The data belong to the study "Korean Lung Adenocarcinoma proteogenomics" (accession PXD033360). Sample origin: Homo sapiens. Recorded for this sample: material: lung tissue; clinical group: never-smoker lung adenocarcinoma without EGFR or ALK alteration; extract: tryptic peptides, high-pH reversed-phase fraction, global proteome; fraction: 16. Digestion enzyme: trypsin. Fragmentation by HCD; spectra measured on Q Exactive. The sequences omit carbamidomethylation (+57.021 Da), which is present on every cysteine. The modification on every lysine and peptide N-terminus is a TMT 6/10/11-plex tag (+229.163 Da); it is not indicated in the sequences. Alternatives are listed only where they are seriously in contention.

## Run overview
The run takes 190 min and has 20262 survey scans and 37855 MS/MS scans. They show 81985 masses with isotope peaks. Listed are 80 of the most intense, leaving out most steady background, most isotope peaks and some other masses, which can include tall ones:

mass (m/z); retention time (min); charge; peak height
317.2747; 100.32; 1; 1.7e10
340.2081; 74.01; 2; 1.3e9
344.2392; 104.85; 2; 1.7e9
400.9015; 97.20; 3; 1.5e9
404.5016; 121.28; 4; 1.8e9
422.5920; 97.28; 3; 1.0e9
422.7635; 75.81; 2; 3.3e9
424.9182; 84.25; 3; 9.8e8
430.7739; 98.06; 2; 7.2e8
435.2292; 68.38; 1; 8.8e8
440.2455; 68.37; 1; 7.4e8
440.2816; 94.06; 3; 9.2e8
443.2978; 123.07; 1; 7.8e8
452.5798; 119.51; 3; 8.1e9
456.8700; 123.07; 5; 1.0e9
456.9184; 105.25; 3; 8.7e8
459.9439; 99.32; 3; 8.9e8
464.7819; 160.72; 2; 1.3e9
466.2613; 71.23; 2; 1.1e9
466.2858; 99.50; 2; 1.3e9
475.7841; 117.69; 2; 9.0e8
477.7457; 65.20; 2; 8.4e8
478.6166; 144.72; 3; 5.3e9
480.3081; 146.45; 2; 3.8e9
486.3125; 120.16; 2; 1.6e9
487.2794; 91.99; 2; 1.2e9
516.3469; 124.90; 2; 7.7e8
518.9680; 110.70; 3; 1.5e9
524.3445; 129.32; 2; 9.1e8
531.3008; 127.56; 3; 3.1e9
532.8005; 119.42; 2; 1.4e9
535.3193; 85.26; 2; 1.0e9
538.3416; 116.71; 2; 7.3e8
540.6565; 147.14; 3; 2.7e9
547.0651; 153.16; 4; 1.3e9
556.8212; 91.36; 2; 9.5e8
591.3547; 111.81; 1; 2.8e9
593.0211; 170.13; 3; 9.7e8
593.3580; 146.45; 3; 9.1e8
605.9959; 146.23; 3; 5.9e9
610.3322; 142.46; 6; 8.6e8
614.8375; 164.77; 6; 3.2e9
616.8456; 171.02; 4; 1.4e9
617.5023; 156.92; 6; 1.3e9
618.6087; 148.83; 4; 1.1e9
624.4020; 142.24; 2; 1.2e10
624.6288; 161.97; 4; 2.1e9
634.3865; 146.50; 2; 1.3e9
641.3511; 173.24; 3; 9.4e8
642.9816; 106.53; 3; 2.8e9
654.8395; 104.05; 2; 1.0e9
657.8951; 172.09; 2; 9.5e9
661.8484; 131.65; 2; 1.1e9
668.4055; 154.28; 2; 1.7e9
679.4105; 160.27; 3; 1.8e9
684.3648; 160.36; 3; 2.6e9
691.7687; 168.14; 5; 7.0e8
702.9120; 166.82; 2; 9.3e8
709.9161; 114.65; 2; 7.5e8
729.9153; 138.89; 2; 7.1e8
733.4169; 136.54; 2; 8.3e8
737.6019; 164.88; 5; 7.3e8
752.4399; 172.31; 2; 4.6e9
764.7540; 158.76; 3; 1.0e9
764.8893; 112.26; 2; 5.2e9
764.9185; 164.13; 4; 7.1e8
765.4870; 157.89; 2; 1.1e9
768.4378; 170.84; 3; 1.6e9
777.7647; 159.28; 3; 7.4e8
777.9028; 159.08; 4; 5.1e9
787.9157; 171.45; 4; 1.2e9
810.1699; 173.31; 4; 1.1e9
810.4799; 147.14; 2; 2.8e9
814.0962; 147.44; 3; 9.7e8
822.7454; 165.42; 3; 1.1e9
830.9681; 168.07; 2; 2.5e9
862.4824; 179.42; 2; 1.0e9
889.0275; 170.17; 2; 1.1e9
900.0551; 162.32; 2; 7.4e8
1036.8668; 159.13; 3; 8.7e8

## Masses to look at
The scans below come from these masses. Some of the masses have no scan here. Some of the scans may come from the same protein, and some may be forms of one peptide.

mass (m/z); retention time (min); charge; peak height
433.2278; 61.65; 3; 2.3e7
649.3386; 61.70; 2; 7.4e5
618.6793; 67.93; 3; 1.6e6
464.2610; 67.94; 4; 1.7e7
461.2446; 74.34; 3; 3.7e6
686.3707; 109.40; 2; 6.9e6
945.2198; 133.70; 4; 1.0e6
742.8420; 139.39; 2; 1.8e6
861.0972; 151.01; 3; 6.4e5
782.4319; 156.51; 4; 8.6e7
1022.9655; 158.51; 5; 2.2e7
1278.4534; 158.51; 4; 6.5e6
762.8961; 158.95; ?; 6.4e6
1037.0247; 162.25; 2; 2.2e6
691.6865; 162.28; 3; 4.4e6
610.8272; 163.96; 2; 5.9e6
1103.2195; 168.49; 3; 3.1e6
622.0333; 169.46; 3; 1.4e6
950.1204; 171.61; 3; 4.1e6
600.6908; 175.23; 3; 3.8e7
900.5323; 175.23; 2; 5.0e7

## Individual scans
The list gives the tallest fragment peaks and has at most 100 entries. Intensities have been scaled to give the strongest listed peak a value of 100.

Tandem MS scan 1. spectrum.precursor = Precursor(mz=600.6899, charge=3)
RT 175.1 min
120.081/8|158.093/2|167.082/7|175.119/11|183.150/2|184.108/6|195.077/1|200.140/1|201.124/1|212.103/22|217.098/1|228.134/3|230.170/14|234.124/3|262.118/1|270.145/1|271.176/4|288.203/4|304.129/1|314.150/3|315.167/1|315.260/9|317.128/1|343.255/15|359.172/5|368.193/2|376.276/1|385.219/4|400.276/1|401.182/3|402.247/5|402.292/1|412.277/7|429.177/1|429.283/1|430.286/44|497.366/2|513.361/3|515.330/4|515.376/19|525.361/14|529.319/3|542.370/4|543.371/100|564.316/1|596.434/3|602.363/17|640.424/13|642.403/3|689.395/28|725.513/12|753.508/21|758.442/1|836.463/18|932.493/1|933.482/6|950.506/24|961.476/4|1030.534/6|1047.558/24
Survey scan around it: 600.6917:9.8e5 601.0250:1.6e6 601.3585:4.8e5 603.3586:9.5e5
Marked peaks: b3 = 543.371 | b2 = 430.286 | y6 = 689.395 | y9 = 1047.558 | y8 = 950.506 | internal PN = 212.103 | b5 = 753.508 | a3 = 515.376 | y7 = 836.463 | y5 = 602.363 | b1 = 343.255 | b3-18 = 525.361 | whole tag = 230.170 | b4 = 640.424 | a5 = 725.513 | y1 = 175.119 | a1 = 315.260 | immonium F = 120.081 | b2-18 = 412.277 | internal PN-28 = 184.108 | y9-17 = 1030.534 | y8-17 = 933.482 | y3 = 402.247 | internal PNF = 359.172 | y2 = 288.203 | y3-17 = 385.219 | y4 = 515.330 | y2-17 = 271.176 | internal LN = 228.134 | internal NF-28 = 234.124 | y1-17 = 158.093 | internal LN-28 = 200.140 | a2 = 402.292 | internal SL = 201.124 | internal SLN = 315.167 | internal NF = 262.118 | y8-18 = 932.493
Match: ISLPLPNFSSLNLR
Match probability: 99%
Protein: Vimentin (VIM, P08670)

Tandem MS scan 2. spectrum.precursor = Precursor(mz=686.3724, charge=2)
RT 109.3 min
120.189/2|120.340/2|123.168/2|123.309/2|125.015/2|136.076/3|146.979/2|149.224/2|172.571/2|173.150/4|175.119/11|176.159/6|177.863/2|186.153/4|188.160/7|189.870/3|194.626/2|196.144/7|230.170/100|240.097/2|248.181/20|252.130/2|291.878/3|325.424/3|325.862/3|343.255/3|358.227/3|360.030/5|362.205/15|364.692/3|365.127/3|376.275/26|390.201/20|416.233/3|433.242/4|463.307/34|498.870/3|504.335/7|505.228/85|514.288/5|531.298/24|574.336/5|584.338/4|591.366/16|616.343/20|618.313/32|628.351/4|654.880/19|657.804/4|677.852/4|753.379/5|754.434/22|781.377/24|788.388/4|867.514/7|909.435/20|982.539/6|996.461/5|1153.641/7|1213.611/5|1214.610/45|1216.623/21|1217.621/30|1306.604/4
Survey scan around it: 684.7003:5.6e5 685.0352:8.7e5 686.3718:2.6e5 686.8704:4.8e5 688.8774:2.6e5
Marked peaks: whole tag = 230.170 | b2 = 505.228 | y2 = 463.307 | b3 = 618.313 | y1 = 376.275 | b4 = 781.377 | y4 = 754.434 | b5 = 909.435 | b1 = 390.201 | y3 = 591.366 | a1 = 362.205 | y5 = 867.514 | y6 = 982.539 | a4 = 753.379 | y3-17 = 574.336 | b6 = 996.461 | prec-17^2 = 677.852 | immonium Y = 136.076
Match: CDIYQSK
Match probability: 99%
Protein: Angiotensin-converting enzyme (ACE, P12821)

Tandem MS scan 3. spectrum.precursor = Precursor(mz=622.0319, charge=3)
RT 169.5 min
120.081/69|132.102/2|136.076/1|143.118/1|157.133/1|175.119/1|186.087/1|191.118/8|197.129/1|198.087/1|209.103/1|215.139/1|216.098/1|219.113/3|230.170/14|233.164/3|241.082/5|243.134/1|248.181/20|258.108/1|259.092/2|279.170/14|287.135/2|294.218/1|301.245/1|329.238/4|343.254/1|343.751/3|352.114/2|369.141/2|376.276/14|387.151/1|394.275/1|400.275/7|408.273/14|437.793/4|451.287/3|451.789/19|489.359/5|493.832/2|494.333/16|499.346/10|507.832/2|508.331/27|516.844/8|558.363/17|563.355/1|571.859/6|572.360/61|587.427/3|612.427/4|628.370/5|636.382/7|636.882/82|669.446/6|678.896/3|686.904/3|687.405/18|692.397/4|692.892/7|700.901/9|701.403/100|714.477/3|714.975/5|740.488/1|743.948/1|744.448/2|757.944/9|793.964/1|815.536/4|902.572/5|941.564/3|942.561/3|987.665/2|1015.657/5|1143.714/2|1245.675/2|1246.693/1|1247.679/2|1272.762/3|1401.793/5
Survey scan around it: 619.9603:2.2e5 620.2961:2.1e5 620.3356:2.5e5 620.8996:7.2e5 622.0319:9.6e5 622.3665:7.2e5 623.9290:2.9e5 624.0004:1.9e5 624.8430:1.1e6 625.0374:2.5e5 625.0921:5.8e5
Marked peaks: b8^2 = 701.403 | b7^2 = 636.882 | immonium F = 120.081 | b6^2 = 572.360 | b5^2 = 508.331 | b4^2 = 451.789 | whole tag = 230.170 | y2 = 279.170 | b3^2 = 408.273 | b9^2 = 757.944 | internal AF-28 = 191.118 | b8-17^2 = 692.892 | b4 = 902.572 | b5 = 1015.657 | b8 = 1401.793 | internal EE-18 = 241.082 | b7-17^2 = 628.370 | b3 = 815.536 | b8-18^2 = 692.397 | b7 = 1272.762 | internal AF = 219.113 | b2^2 = 343.751 | b1 = 587.427 | a5 = 987.665 | internal EE = 259.092 | internal QEE-18 = 369.141 | y1 = 132.102 | b6 = 1143.714 | b1^2 = 294.218 | internal EI-28 = 215.139 | internal EI = 243.134 | b6-18^2 = 563.355 | internal QEE = 387.151 | internal QE = 258.108
Match: KVESLQEEIAFL
Match probability: 99%
Protein: Vimentin (VIM, P08670)

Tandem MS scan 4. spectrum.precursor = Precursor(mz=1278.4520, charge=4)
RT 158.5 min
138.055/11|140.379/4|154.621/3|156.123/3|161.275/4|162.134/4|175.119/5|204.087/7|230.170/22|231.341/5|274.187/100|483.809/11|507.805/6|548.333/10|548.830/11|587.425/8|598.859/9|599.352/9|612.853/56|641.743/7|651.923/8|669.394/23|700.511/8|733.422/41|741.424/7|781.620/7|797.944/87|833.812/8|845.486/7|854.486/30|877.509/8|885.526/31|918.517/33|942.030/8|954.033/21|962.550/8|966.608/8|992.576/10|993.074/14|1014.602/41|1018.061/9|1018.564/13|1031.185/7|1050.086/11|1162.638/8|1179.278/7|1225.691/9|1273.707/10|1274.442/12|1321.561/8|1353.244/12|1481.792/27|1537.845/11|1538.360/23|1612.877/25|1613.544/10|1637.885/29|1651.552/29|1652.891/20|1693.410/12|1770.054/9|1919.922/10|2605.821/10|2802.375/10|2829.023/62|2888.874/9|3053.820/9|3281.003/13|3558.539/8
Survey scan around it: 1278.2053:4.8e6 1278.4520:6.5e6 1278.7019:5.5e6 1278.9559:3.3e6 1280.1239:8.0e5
Marked peaks: y2 = 274.187 | b9^2 = 797.944 | b6^2 = 612.853 | b8^2 = 733.422 | y9 = 1014.602 | b11^2 = 918.517 | y14^2 = 885.526 | b10^2 = 854.486 | y27^2 = 1637.885 | y24^2 = 1481.792 | b36^3 = 1612.877 | b7^2 = 669.394 | whole tag = 230.170 | b12^2 = 954.033 | y16^2 M+1 = 993.074 | b13^2 M+1 = 1018.564 | y22^2 = 1353.244 | y28-17^2 = 1693.410 | b5^2 M+1 = 548.830 | y17^2 = 1050.086 | b4^2 = 483.809 | b5^2 = 548.333 | prec-18^4 = 1273.707 | y16^2 = 992.576 | y14 = 1770.054 | b13^2 = 1018.061 | b2 = 700.511 | b1 = 587.425 | b4 = 966.608 | b10-18^2 = 845.486 | y9^2 = 507.805 | y1 = 175.119
Match: KLHEEEIQELQAQIQEQ(+0.98)HVQIDVDVSKPDLTAALRDVR as its M+1 isotope
Match probability: 30%
Other candidates: KLHEEEIQELQAQIQEQHVQ(+0.98)IDVDVSKPDLTAALRDVR as its M+1 isotope (confidence 30%); KLHEEEIQELQAQIQEQHVQIDVDVSKPDLTAALRDVR as its M+2 isotope (confidence 10%); KLHEEEIQELQAQIQ(+0.98)EQHVQIDVDVSKPDLTAALRDVR as its M+1 isotope (confidence 10%)
Protein: Vimentin (VIM, P08670)

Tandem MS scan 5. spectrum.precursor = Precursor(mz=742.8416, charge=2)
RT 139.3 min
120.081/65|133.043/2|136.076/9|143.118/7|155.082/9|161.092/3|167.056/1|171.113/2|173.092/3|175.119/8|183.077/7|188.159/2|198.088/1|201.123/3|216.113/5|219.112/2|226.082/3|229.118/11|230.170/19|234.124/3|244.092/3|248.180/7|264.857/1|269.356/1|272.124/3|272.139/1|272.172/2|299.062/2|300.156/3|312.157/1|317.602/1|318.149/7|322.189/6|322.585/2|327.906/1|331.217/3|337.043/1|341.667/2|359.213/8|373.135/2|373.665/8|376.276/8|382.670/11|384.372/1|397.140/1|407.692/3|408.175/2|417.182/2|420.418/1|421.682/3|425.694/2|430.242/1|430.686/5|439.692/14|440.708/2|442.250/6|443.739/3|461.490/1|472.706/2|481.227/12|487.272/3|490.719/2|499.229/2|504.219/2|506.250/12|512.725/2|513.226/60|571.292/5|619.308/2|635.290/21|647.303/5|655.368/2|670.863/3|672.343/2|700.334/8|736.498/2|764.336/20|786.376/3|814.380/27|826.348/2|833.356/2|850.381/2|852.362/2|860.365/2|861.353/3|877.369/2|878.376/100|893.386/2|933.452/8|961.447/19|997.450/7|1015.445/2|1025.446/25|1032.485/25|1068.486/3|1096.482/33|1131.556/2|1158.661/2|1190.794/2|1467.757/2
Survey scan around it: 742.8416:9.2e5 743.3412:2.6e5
Marked peaks: b5 = 878.376 | immonium F = 120.081 | b7 = 1096.482 | b5-64 = 814.380 | b6 = 1025.446 | b7-64 = 1032.485 | b3 = 635.290 | b4 = 764.336 | whole tag = 230.170 | b6-64 = 961.447 | b2 = 506.250 | internal VE = 229.118 | b4-64 = 700.334 | b1 = 359.213 | internal AV-28 = 143.118 | a6 = 997.450 | b2-64 = 442.250 | b3-64 = 571.292 | internal EN = 244.092 | y2 = 161.092 | a7 = 1068.486 | internal AVE = 300.156 | b5-17 = 861.353 | a1 = 331.217 | internal EN-18 = 226.082 | internal VE-28 = 201.123 | y3-18 = 272.124 | internal AV = 171.113 | a5 = 850.381 | b8-64 = 1131.556 | b5-18 = 860.365 | internal EEN = 373.135 | internal FA = 219.112
Match: EM(+15.99)EENFAVEAA
Match probability: 99%
Protein: Vimentin (VIM, P08670)

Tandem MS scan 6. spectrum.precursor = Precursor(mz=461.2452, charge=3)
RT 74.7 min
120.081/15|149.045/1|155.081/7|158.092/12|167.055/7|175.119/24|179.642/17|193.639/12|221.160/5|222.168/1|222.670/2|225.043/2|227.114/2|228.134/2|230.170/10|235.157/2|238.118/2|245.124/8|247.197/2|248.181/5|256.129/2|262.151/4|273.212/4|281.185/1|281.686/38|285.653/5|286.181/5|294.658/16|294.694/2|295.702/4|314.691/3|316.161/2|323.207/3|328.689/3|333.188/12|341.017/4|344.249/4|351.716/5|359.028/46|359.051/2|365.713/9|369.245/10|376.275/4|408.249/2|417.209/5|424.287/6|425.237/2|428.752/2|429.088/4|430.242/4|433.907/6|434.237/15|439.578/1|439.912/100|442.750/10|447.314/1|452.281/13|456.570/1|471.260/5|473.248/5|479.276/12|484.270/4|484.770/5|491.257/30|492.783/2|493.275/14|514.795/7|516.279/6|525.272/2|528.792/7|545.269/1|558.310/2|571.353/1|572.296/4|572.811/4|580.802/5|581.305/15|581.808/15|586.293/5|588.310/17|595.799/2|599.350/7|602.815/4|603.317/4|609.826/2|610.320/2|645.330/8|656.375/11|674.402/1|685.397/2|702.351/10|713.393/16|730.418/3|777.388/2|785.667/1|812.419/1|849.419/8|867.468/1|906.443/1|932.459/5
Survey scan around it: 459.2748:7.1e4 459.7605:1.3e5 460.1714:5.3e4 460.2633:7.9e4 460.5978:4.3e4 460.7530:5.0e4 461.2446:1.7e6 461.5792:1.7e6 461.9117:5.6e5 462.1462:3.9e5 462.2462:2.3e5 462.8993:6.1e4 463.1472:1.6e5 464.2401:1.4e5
Marked peaks: prec-64^3 = 439.912 | y5 = 491.257 | y1 = 175.119 | y6 = 588.310 | y6^2 = 294.658 | y4 = 434.237 | immonium F = 120.081 | y1-17 = 158.092 | y3 = 333.188 | b1^2 = 193.639 | y8 = 702.351 | whole tag = 230.170 | y7 = 645.330 | y2-17 = 245.124 | y9 = 849.419 | b2-17 = 516.279 | y4-17 = 417.209 | y10-64 = 932.459 | y6-18^2 = 285.653 | y5-18 = 473.248 | y2 = 262.151 | b5-64 = 730.418 | internal PGT-18 = 238.118 | b10-17^2 = 595.799 | b8^2 = 525.272 | y3-17 = 316.161 | internal PGT = 256.129 | b5-17 = 777.388
Match: RM(+15.99)FGGPGTASR
Match probability: 99%
Protein: Vimentin (VIM, P08670)

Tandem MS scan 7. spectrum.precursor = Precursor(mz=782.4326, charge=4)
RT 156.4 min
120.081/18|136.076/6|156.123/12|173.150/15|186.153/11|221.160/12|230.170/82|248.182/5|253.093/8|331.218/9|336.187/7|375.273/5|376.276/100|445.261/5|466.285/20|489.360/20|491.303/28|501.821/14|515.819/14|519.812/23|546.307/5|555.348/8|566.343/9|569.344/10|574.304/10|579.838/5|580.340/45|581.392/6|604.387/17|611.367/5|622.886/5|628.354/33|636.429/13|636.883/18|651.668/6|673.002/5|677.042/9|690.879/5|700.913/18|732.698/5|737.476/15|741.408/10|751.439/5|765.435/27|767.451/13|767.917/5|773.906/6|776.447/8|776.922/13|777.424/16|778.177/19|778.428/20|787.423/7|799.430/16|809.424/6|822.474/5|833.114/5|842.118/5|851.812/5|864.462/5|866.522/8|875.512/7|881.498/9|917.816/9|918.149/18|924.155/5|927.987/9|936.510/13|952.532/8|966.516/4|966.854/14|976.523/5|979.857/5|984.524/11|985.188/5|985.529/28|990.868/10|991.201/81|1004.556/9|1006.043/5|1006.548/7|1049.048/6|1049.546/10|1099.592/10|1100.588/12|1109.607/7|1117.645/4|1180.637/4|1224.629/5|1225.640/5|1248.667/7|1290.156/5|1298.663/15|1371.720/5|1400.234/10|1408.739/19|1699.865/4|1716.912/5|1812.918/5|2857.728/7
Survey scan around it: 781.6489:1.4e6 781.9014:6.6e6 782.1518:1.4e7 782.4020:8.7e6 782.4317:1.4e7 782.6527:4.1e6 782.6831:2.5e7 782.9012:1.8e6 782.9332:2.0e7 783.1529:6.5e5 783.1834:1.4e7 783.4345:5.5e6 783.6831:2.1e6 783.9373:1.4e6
Marked peaks: y1 = 376.276 | whole tag = 230.170 | b6^2 = 580.340 | y8^2 = 628.354 | y2 = 491.303 | b9^2 = 765.435 | prec-17^4 M+1 = 778.428 | b4^2 = 466.285 | prec-17^4 = 778.177 | b8^2 = 700.913 | immonium F = 120.081 | b7^2 = 636.883 | b19^3 M+1 = 918.149 | y3 = 604.387 | y11^2 = 799.430 | b5^2 = 515.819 | b12^2 = 936.510 | y4 = 767.451 | y7 M+1 = 1100.588 | y14^2 = 984.524 | b3 = 574.304 | y15^2 M+1 = 1049.546 | y7 = 1099.592 | b19^3 = 917.816 | y13^2 = 927.987 | y5 = 881.498 | b1 = 331.218 | y6 = 952.532 | b13-17^2 M+1 = 1006.548 | b16^3 = 787.423 | immonium Y = 136.076 | y15^2 = 1049.048 | y5-17 = 864.462 | a3 = 546.307 | b2 = 445.261 | y17^3 = 851.812 | b13-17^2 = 1006.043 | b16^2 = 1180.637
Match: TNEKVELQELNDRFANYIDK
Match probability: 99%
Protein: Vimentin (VIM, P08670)

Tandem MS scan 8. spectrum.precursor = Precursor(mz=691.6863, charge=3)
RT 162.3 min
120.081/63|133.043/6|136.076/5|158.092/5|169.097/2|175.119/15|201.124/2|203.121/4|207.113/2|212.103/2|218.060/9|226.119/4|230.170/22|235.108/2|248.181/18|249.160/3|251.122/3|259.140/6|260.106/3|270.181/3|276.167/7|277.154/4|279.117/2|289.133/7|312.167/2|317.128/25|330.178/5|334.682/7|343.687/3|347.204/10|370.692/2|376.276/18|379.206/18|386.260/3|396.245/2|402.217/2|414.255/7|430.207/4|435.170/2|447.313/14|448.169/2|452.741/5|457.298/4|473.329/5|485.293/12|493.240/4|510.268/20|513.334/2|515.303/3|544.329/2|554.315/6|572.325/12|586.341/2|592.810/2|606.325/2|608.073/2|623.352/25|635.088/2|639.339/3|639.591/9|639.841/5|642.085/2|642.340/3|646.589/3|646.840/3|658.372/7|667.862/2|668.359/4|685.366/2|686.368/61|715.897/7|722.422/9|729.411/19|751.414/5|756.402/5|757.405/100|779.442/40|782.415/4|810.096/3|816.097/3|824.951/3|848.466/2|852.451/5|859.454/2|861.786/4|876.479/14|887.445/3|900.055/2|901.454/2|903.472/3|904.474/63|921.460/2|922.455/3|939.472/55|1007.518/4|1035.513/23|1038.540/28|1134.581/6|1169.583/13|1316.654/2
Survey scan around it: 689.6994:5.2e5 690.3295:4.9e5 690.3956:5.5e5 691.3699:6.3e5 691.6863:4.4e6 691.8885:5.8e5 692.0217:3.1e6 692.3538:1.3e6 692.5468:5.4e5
Marked peaks: b6 = 757.405 | immonium F = 120.081 | b7 = 904.474 | b5 = 686.368 | y8 = 939.472 | y7 = 779.442 | y9 = 1038.540 | y5 = 623.352 | internal VCG = 317.128 | b8 = 1035.513 | whole tag = 230.170 | y4 = 510.268 | a6 = 729.411 | y1 = 175.119 | a7 = 876.479 | y10 = 1169.583 | b3 = 485.293 | b4 = 572.325 | y3 = 347.204 | y6 = 722.422 | internal CG = 218.060 | b2 = 414.255 | a5 = 658.372 | y2 = 276.167 | b9 = 1134.581 | b4-18 = 554.315 | immonium C(cam) = 133.043 | y2-17 = 259.140 | y3-17 = 330.178 | y1-17 = 158.092 | immonium Y = 136.076 | y4-17 = 493.240 | b5-18 = 668.359 | a8 = 1007.518 | internal LY = 277.154 | a3 = 457.298 | internal FM-28 = 251.122 | b7-17 = 887.445 | internal LY-28 = 249.160 | internal VC = 260.106 | internal GVL = 270.181 | a2 = 386.260 | b2-18 = 396.245 | y8-18 = 921.460 | y5-17 = 606.325 | internal YA = 235.108 | y11 = 1316.654 | internal YA-28 = 207.113 | internal MVCG = 448.169 | internal FM = 279.117 | a4 = 544.329
Match: PSASNAFMVCGVLYATR
Match probability: 99%
Protein: Olfactomedin-4 (OLFM4, Q6UX06)

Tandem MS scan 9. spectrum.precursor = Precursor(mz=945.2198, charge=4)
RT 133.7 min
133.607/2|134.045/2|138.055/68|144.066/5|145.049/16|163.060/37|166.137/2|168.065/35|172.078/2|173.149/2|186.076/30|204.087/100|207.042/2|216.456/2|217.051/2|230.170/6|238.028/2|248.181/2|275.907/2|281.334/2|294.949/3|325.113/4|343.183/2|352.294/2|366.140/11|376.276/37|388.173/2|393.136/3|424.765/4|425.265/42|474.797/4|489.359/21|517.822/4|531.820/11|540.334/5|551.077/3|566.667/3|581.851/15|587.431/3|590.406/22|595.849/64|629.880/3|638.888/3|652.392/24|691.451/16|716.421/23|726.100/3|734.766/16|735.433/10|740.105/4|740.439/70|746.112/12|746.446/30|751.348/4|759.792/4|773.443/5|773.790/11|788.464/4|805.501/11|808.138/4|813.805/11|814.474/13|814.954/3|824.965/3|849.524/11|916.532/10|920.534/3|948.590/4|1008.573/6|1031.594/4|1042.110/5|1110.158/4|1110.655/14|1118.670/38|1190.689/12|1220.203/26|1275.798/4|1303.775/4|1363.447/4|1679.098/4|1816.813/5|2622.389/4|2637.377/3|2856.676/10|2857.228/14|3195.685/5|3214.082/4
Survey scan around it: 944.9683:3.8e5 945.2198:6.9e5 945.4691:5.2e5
Marked peaks: ox HexNAc = 204.087 | ox HexNAc fragment = 138.055 | b6^2 = 595.849 | b3^2 = 425.265 | Y0^2 = 1118.670 | y1 = 376.276 | ox HexNAc-2H2O = 168.065 | Y0^3 M+1 = 746.446 | ox HexNAc-H2O = 186.076 | Y1^2 = 1220.203 | b7^2 = 652.392 | b8^2 = 716.421 | y3 = 590.406 | y2 = 489.359 | y4 = 691.451 | b6 = 1190.689 | Y0^3 = 746.112 | ox HexHexNAc = 366.140 | b5^2 = 531.820 | b3 = 849.524 | y5 = 805.501 | Y1^3 = 813.805 | y6-17 = 916.532 | whole tag = 230.170 | b9^2 = 773.443 | ox HexNAc fragment = 144.066 | y5-17 = 788.464 | b4 = 948.590 | b7 = 1303.775 | b4^2 = 474.797 | b10-18^2 = 814.954 | b1 = 587.431
Match: KFDVNQLQN(+1540.53)TTIK as its M+1 isotope
Match probability: 90%
Protein: Angiotensin-converting enzyme (ACE, P12821)

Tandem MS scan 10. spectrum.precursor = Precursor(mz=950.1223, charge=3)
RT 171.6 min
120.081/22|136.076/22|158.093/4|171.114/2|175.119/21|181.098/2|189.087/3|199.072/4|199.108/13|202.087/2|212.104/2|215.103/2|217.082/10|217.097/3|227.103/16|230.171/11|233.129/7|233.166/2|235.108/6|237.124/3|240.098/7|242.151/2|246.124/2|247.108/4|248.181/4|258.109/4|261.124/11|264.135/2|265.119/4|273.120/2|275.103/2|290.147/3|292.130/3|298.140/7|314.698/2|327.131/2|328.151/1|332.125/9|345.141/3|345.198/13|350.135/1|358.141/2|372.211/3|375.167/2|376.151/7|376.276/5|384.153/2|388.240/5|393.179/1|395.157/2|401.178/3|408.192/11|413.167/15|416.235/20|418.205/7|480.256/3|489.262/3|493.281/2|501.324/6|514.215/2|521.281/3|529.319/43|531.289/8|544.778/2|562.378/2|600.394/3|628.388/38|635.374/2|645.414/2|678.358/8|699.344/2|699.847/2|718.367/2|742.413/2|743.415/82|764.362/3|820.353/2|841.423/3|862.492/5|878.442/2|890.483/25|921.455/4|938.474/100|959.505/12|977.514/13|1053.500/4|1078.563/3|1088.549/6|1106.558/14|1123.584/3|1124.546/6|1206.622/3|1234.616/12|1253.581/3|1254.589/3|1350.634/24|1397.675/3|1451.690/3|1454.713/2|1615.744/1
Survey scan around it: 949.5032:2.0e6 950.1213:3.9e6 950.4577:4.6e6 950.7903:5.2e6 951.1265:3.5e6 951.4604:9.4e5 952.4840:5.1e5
Marked peaks: y7 = 938.474 | b5 = 743.415 | b3 = 529.319 | b4 = 628.388 | b6 = 890.483 | y11 = 1350.634 | immonium Y = 136.076 | immonium F = 120.081 | y1 = 175.119 | b2 = 416.235 | internal PE = 227.103 | internal PEAD = 413.167 | b8 = 1106.558 | internal TP = 199.108 | b7 = 977.514 | b1 = 345.198 | b7-18 = 959.505 | b9 = 1234.616 | internal PYF = 408.192 | internal PY = 261.124 | whole tag = 230.171 | internal SE = 217.082 | internal DFS-18 = 332.125 | y5 = 678.358 | y4 = 531.289 | internal PY-28 = 233.129 | internal PEA = 298.140 | internal EQ-18 = 240.098 | internal DPY = 376.151 | y3 = 418.205 | y9 = 1124.546 | b8-18 = 1088.549 | internal FS = 235.108 | a3 = 501.324 | a2 = 388.240 | a6 = 862.492 | internal YT-18 = 247.108 | internal SE-18 = 199.072 | y8 = 1053.500 | y7-17 = 921.455 | internal YT = 265.119 | internal EQ = 258.109 | y1-17 = 158.093 | internal FS-18 = 217.097 | internal SEQ = 345.141 | y3-17 = 401.178 | y6 = 841.423 | a4 = 600.394 | internal SE-28 = 189.087 | b10 = 1397.675 | internal QY = 292.130 | internal PYFIQD = 764.362 | a9 = 1206.622 | y12 = 1451.690 | a8 = 1078.563 | y2 = 290.147 | internal YT-28 = 237.124 | internal PYFI = 521.281 | y10 M+1 = 1254.589 | y10 = 1253.581 | internal QY-28 = 264.135 | internal VD = 215.103 | internal IQ = 242.151 | internal SEQ-18 = 327.131 | internal TP-28 = 171.114 | internal QYT-18 = 375.167 | y2-17 = 273.120 | internal TP-18 = 181.098 | internal DFS = 350.135 | internal QYT = 393.179 | internal TPE = 328.151
Match: DALVDFSEQYTPEADPYFIQDR
Match probability: 99%
Protein: Latent-transforming growth factor beta-binding protein 1 (LTBP1, Q14766)

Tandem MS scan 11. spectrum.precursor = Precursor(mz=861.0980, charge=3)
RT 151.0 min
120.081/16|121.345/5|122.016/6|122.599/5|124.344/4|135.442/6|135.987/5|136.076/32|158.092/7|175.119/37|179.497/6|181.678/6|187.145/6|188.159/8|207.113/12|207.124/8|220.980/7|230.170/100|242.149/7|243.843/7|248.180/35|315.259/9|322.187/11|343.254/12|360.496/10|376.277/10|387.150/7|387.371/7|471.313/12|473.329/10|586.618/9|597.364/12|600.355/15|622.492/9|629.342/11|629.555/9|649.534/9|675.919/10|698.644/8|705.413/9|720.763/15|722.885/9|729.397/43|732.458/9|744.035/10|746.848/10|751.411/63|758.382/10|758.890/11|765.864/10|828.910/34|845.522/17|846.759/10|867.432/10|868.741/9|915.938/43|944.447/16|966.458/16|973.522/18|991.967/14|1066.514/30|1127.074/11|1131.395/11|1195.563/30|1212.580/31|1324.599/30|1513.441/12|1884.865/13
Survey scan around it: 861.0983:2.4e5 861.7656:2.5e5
Marked peaks: whole tag = 230.170 | y6 = 751.411 | b4 = 729.397 | b13^2 = 915.938 | y1 = 175.119 | y9 = 1066.514 | y10 = 1195.563 | y11 = 1324.599 | b6 = 973.522 | immonium F = 120.081 | b14^2 = 966.458 | b3 = 600.355 | b2 = 471.313 | b1 = 343.254 | b8^2 = 629.342 | b10^2 M+1 = 758.890 | y2 = 322.187 | b10^2 = 758.382 | a1 = 315.259 | internal QEE = 387.150 | y1-17 = 158.092
Match: LQEEMLQREEAEN(+0.98)TLQSFR
Match probability: 99%
Protein: Vimentin (VIM, P08670)

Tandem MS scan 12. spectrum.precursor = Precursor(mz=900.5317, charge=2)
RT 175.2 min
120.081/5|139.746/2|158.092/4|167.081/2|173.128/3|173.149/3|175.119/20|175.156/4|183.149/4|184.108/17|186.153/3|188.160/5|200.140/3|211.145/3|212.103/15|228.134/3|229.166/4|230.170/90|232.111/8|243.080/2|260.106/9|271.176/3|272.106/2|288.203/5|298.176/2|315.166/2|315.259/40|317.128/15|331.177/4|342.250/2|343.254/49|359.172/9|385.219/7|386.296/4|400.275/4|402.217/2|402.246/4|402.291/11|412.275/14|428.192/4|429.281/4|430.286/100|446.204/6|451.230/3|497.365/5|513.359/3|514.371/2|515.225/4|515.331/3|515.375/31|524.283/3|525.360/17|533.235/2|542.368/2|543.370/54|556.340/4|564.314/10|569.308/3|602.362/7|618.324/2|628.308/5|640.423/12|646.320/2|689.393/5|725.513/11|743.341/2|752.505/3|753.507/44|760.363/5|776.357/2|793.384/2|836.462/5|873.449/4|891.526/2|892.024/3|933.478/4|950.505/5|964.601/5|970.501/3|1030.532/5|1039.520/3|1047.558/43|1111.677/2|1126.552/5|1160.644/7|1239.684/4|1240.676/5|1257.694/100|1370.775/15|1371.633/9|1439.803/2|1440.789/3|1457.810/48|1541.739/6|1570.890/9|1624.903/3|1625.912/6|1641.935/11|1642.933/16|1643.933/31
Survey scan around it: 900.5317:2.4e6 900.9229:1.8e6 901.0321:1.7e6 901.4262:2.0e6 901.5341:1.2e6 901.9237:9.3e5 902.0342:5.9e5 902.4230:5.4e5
Same neutral mass as scan 1, at another charge and at about the same time. Recurring here: that scan's y2, y3, y4, y5, y6, y7, y8 and y9.
Marked peaks: y11 = 1257.694 | b2 = 430.286 | whole tag = 230.170 | b3 = 543.370 | b1 = 343.254 | y13 = 1457.810 | b5 = 753.507 | y9 = 1047.558 | a1 = 315.259 | a3 = 515.375 | y1 = 175.119 | b3-18 = 525.360 | internal PN-28 = 184.108 | y12 = 1370.775 | internal PN = 212.103 | b2-18 = 412.275 | b4 = 640.423 | a2 = 402.291 | a5 = 725.513 | internal PNF = 359.172 | y10 = 1160.644 | y5 = 602.362 | y3-17 = 385.219 | internal PNFS = 446.204 | b7 = 964.601 | y6 = 689.393 | y9-17 = 1030.532 | immonium F = 120.081 | y8 = 950.505 | y7 = 836.462 | y11-17 = 1240.676 | y2 = 288.203 | y1-17 = 158.092 | y3 = 402.246 | internal LP-28 = 183.149 | y8-17 = 933.478 | y11-18 = 1239.684 | internal LP = 211.145 | y4 = 515.331 | internal LN = 228.134 | y13-17 = 1440.789 | internal PLPNF = 569.308 | y2-17 = 271.176 | prec-17^2 = 892.024 | y9^2 = 524.283 | internal LN-28 = 200.140 | internal PNFSSL = 646.320 | y13-18 = 1439.803 | internal SLN = 315.166 | prec-18^2 = 891.526 | b8 = 1111.677 | internal PNFSS = 533.235 | internal SLP = 298.176
Match: ISLPLPNFSSLNLR
Match probability: 99%
Protein: Vimentin (VIM, P08670)

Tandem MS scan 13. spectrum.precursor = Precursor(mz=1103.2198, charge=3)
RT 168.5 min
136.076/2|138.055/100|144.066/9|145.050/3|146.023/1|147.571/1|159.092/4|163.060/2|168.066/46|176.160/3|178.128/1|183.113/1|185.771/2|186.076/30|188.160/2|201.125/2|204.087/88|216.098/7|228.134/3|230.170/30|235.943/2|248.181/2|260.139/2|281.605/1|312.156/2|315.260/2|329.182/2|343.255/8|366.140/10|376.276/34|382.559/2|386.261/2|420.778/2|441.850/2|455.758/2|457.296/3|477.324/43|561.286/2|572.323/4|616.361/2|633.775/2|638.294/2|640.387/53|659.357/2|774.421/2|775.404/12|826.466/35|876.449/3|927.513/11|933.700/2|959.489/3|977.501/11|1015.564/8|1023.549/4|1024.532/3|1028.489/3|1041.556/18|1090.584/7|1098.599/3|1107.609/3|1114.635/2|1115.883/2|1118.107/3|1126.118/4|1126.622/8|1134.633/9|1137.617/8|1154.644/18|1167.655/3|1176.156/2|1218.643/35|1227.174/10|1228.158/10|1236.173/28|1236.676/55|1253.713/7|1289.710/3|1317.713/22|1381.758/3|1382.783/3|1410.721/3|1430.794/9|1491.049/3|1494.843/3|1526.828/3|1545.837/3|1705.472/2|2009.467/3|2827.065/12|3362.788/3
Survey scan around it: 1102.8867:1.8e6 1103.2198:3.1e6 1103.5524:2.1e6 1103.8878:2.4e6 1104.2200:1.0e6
Marked peaks: ox HexNAc fragment = 138.055 | ox HexNAc = 204.087 | y8-17 = 1236.676 | y3 = 640.387 | ox HexNAc-2H2O = 168.066 | y2 = 477.324 | y4 = 826.466 | y1 = 376.276 | whole tag = 230.170 | ox HexNAc-H2O = 186.076 | Y1^2 = 1236.173 | y7 = 1154.644 | y6 = 1041.556 | y5 = 927.513 | ox HexHexNAc = 366.140 | Y0^2 = 1134.633 | ox HexNAc fragment = 144.066 | b1 = 343.255 | b7 = 1015.564 | y7-17 = 1137.617 | internal NT = 216.098 | y8 = 1253.713 | b3 = 572.323 | immonium W = 159.092 | y6-18 = 1023.549 | y9 = 1381.758 | y6-17 = 1024.532 | internal QV = 228.134 | b2 = 457.296 | y10 = 1494.843 | b5 = 774.421 | b8 = 1114.635 | internal LNT = 329.182 | a1 = 315.260 | immonium Y = 136.076
Match: LNDTTLQVLNTWYTK plus an N-glycan near 1038 Da; its composition is open, taking the precursor as the M+1 isotope peak
Match probability: 90%
Protein: Olfactomedin-4 (OLFM4, Q6UX06)

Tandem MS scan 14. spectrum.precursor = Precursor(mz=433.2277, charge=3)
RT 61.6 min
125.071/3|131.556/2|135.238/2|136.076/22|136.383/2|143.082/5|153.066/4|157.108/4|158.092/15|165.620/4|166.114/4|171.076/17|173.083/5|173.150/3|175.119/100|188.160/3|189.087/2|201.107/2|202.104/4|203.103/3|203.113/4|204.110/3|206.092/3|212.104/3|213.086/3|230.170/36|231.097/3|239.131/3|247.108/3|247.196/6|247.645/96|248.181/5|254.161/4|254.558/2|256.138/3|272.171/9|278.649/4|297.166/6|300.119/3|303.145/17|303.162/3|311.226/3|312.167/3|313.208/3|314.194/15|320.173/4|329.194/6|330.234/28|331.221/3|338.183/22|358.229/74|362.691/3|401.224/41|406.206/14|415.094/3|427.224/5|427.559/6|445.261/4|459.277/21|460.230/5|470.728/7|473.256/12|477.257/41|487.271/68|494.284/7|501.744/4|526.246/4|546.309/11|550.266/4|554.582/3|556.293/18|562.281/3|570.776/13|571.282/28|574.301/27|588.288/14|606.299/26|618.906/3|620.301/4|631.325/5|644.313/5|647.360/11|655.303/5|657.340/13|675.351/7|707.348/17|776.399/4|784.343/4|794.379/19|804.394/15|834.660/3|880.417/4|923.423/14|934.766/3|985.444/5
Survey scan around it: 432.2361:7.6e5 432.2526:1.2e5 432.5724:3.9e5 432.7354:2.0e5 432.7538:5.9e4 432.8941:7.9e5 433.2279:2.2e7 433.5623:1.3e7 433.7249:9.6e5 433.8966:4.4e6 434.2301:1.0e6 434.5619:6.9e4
Marked peaks: y1 = 175.119 | y3^2 = 247.645 | b1 = 358.229 | b2 = 487.271 | y3-17 = 477.257 | whole tag = 230.170 | a1 = 330.234 | b3 = 574.301 | y4-17 = 606.299 | immonium Y = 136.076 | a2 = 459.277 | y6-17 = 794.379 | b3-18 = 556.293 | internal ST-18 = 171.076 | y5-17 = 707.348 | b5 = 804.394 | y1-17 = 158.092 | y2-17 = 314.194 | y7-17 = 923.423 | y6^2 = 406.206 | b4-18 = 657.340 | a4 = 647.360 | a3 = 546.309 | y7^2 = 470.728 | y3 = 494.284 | b4 = 675.351 | prec-18^3 M+1 = 427.559 | prec-18^3 = 427.224 | internal YR = 320.173 | a5 = 776.399 | y1-18 = 157.108 | y2^2 = 166.114 | internal TE = 231.097 | b7^2 = 562.281 | y2 = 331.221 | y4-18^2 = 303.162 | y2-18 = 313.208 | y4^2 = 312.167 | internal TE-28 = 203.103 | y5^2 = 362.691 | internal TE-18 = 213.086 | y3-17^2 = 239.131 | internal ST = 189.087
Match: QESTEYRR
Match probability: 99%
Protein: Vimentin (VIM, P08670)

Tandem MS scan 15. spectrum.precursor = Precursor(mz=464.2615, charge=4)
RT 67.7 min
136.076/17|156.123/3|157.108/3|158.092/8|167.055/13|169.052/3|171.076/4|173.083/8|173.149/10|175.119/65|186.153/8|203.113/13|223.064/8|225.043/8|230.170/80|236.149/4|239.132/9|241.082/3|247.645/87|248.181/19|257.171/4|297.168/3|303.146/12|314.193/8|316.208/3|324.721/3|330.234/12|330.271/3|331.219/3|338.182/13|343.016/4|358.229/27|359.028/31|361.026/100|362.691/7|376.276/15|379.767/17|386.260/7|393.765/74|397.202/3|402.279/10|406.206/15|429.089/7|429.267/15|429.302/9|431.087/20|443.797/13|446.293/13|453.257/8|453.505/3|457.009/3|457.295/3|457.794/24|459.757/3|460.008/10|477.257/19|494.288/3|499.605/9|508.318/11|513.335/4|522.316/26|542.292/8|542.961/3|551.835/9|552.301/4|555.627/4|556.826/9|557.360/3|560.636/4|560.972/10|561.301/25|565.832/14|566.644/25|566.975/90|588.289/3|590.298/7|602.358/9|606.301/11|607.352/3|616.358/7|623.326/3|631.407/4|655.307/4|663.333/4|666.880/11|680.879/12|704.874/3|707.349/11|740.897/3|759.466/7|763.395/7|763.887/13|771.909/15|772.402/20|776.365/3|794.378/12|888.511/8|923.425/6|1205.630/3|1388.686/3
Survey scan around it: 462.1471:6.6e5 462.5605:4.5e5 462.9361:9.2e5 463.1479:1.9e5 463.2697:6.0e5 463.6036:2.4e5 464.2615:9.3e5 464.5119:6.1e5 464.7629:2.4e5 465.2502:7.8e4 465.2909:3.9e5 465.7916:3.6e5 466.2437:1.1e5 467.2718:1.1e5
Compared with scan 14, the neutral mass is about 556.36 Da heavier. Recurring here: scan 14's b1, y1, y2, y3, y3^2, y5^2 and y6^2.
Marked peaks: y3^2 = 247.645 | whole tag = 230.170 | b3^2 = 393.765 | y1 = 175.119 | b1 = 358.229 | b5^2 = 522.316 | b4^2 = 457.794 | y3-17 = 477.257 | immonium Y = 136.076 | y6^2 = 406.206 | b2 = 429.267 | b6^2 = 565.832 | a1 = 330.234 | y6-17 = 794.378 | b8^2 = 680.879 | y4-17 = 606.301 | y5-17 = 707.349 | prec-17^4 = 460.008 | y10^3 = 499.605 | internal AK = 429.302 | y3-17^2 = 239.132 | b6-18^2 = 556.826 | y1-17 = 158.092 | y2-17 = 314.193 | y5^2 = 362.691 | b7^2 = 616.358 | y7-17 = 923.425 | y6-18^2 = 397.202 | y1-18 = 157.108 | internal AKQ = 557.360 | prec-18^4 = 459.757 | y2 = 331.219 | y9-17^2 = 704.874 | y3 = 494.288 | y4 = 623.326 | b7-18^2 = 607.352
Match: QAKQESTEYRR
Match probability: 99%
Protein: Vimentin (VIM, P08670)

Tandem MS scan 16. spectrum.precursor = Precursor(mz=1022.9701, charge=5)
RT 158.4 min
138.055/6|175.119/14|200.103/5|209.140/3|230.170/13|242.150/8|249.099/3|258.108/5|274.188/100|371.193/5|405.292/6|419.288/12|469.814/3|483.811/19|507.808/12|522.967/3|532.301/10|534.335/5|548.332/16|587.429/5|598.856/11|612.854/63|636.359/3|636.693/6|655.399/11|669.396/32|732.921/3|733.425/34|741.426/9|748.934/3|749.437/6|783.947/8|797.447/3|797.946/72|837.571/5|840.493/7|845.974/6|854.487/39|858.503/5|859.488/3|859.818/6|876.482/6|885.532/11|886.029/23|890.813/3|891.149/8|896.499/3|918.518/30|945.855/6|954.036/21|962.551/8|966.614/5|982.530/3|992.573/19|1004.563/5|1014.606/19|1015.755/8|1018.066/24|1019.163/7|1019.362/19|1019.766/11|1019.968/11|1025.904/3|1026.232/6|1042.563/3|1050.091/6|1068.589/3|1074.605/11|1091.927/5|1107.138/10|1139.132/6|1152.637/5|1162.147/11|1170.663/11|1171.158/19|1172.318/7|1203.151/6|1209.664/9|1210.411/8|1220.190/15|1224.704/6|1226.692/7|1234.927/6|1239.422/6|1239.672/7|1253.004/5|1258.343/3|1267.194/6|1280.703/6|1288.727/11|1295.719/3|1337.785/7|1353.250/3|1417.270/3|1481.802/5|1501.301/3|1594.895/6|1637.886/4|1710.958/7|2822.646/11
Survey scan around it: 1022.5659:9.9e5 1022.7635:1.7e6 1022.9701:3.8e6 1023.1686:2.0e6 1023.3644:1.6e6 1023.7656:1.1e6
Marked peaks: y2 = 274.188 | b9^2 = 797.946 | b6^2 = 612.854 | b10^2 = 854.487 | b8^2 = 733.425 | b7^2 = 669.396 | b11^2 = 918.518 | b13^2 = 1018.066 | y14^2 M+1 = 886.029 | b12^2 = 954.036 | y19^2 M+1 = 1171.158 | y9 = 1014.606 | b4^2 = 483.811 | prec-17^5 M+1 = 1019.362 | y16^2 = 992.573 | b5^2 = 548.332 | y20^2 = 1220.190 | y1 = 175.119 | whole tag = 230.170 | b3^2 = 419.288 | y9^2 = 507.808 | y14^2 = 885.532 | b14^2 = 1074.605 | y19^2 = 1170.663 | y19-17^2 = 1162.147 | y21^2 = 1288.727 | b9^3 = 532.301 | y11-17 = 1209.664 | b18^3 M+1 = 891.149 | internal IQ = 242.150 | y11 = 1226.692 | b7 = 1337.785 | prec-17^5 = 1019.163 | y29^3 = 1172.318 | y17^2 = 1050.091 | b16^2 = 1203.151 | b17^2 = 1267.194 | b9 = 1594.895 | b12^3 M+1 = 636.693 | b6 = 1224.704 | b10-17^2 = 845.974 | y21^3 M+1 = 859.818 | internal QA = 200.103 | internal QE = 258.108 | internal EIQ = 371.193 | b4 = 966.614 | b3 = 837.571 | b1 = 587.429 | y27^3 = 1091.927 | b12^3 = 636.359 | b18^3 = 890.813 | y23^2 = 1417.270 | b22^3 = 1042.563 | y21^3 = 859.488 | y32^3 = 1295.719
Match: KLHEEEIQELQAQIQEQHVQIDVDVSKPDLTAALRDVR as its M+2 isotope
Match probability: 90%
Other candidates: KLHEEEIQELQAQIQ(+0.98)EQHVQIDVDVSKPDLTAALRDVR as its M+1 isotope (confidence 5%)
Protein: Vimentin (VIM, P08670)

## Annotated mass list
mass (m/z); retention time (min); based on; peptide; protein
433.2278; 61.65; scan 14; QESTEYRR; VIM
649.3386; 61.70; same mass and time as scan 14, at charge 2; QESTEYRR; VIM
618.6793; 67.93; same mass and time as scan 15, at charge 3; QAKQESTEYRR; VIM
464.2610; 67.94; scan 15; QAKQESTEYRR; VIM
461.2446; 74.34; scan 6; RM(+15.99)FGGPGTASR; VIM
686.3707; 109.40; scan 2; CDIYQSK; ACE
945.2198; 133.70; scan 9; KFDVNQLQN(+1540.53)TTIK as its M+1 isotope; ACE
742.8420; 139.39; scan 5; EM(+15.99)EENFAVEAA; VIM
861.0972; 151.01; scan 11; LQEEMLQREEAEN(+0.98)TLQSFR; VIM
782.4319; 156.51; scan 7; TNEKVELQELNDRFANYIDK; VIM
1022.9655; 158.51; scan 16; KLHEEEIQELQAQIQEQHVQIDVDVSKPDLTAALRDVR as its M+2 isotope; VIM
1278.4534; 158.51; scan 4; KLHEEEIQELQAQIQEQ(+0.98)HVQIDVDVSKPDLTAALRDVR as its M+1 isotope (uncertain); VIM
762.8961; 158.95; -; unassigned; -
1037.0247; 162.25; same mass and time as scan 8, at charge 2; PSASNAFMVCGVLYATR; OLFM4
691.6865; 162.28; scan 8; PSASNAFMVCGVLYATR; OLFM4
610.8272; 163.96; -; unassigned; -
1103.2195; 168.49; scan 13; LNDTTLQVLNTWYTK, glycosylated (about 1038 Da of glycan, composition uncertain), taking the precursor as the M+1 isotope peak; OLFM4
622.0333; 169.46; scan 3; KVESLQEEIAFL; VIM
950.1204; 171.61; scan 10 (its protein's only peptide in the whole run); DALVDFSEQYTPEADPYFIQDR; LTBP1 (rests on one peptide)
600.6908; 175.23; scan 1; ISLPLPNFSSLNLR; VIM
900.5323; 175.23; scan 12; ISLPLPNFSSLNLR; VIM

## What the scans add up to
- Scans 1, 3, 4, 5, 6, 7, 11, 12, 14, 15 and 16: 9 peptides of Vimentin (VIM, P08670). These scans cover residues 13-23, 101-120, 189-207, 223-234, 236-273, 311-321, 346-356 and 411-424 of its 466 residues.
- Scans 2 and 9: 2 peptides of Angiotensin-converting enzyme (ACE, P12821). These scans cover residues 706-718 and 1155-1161 of its 1306 residues.
- Scans 8 and 13: 2 peptides of Olfactomedin-4 (OLFM4, Q6UX06). These scans cover residues 410-424 and 428-444 of its 510 residues.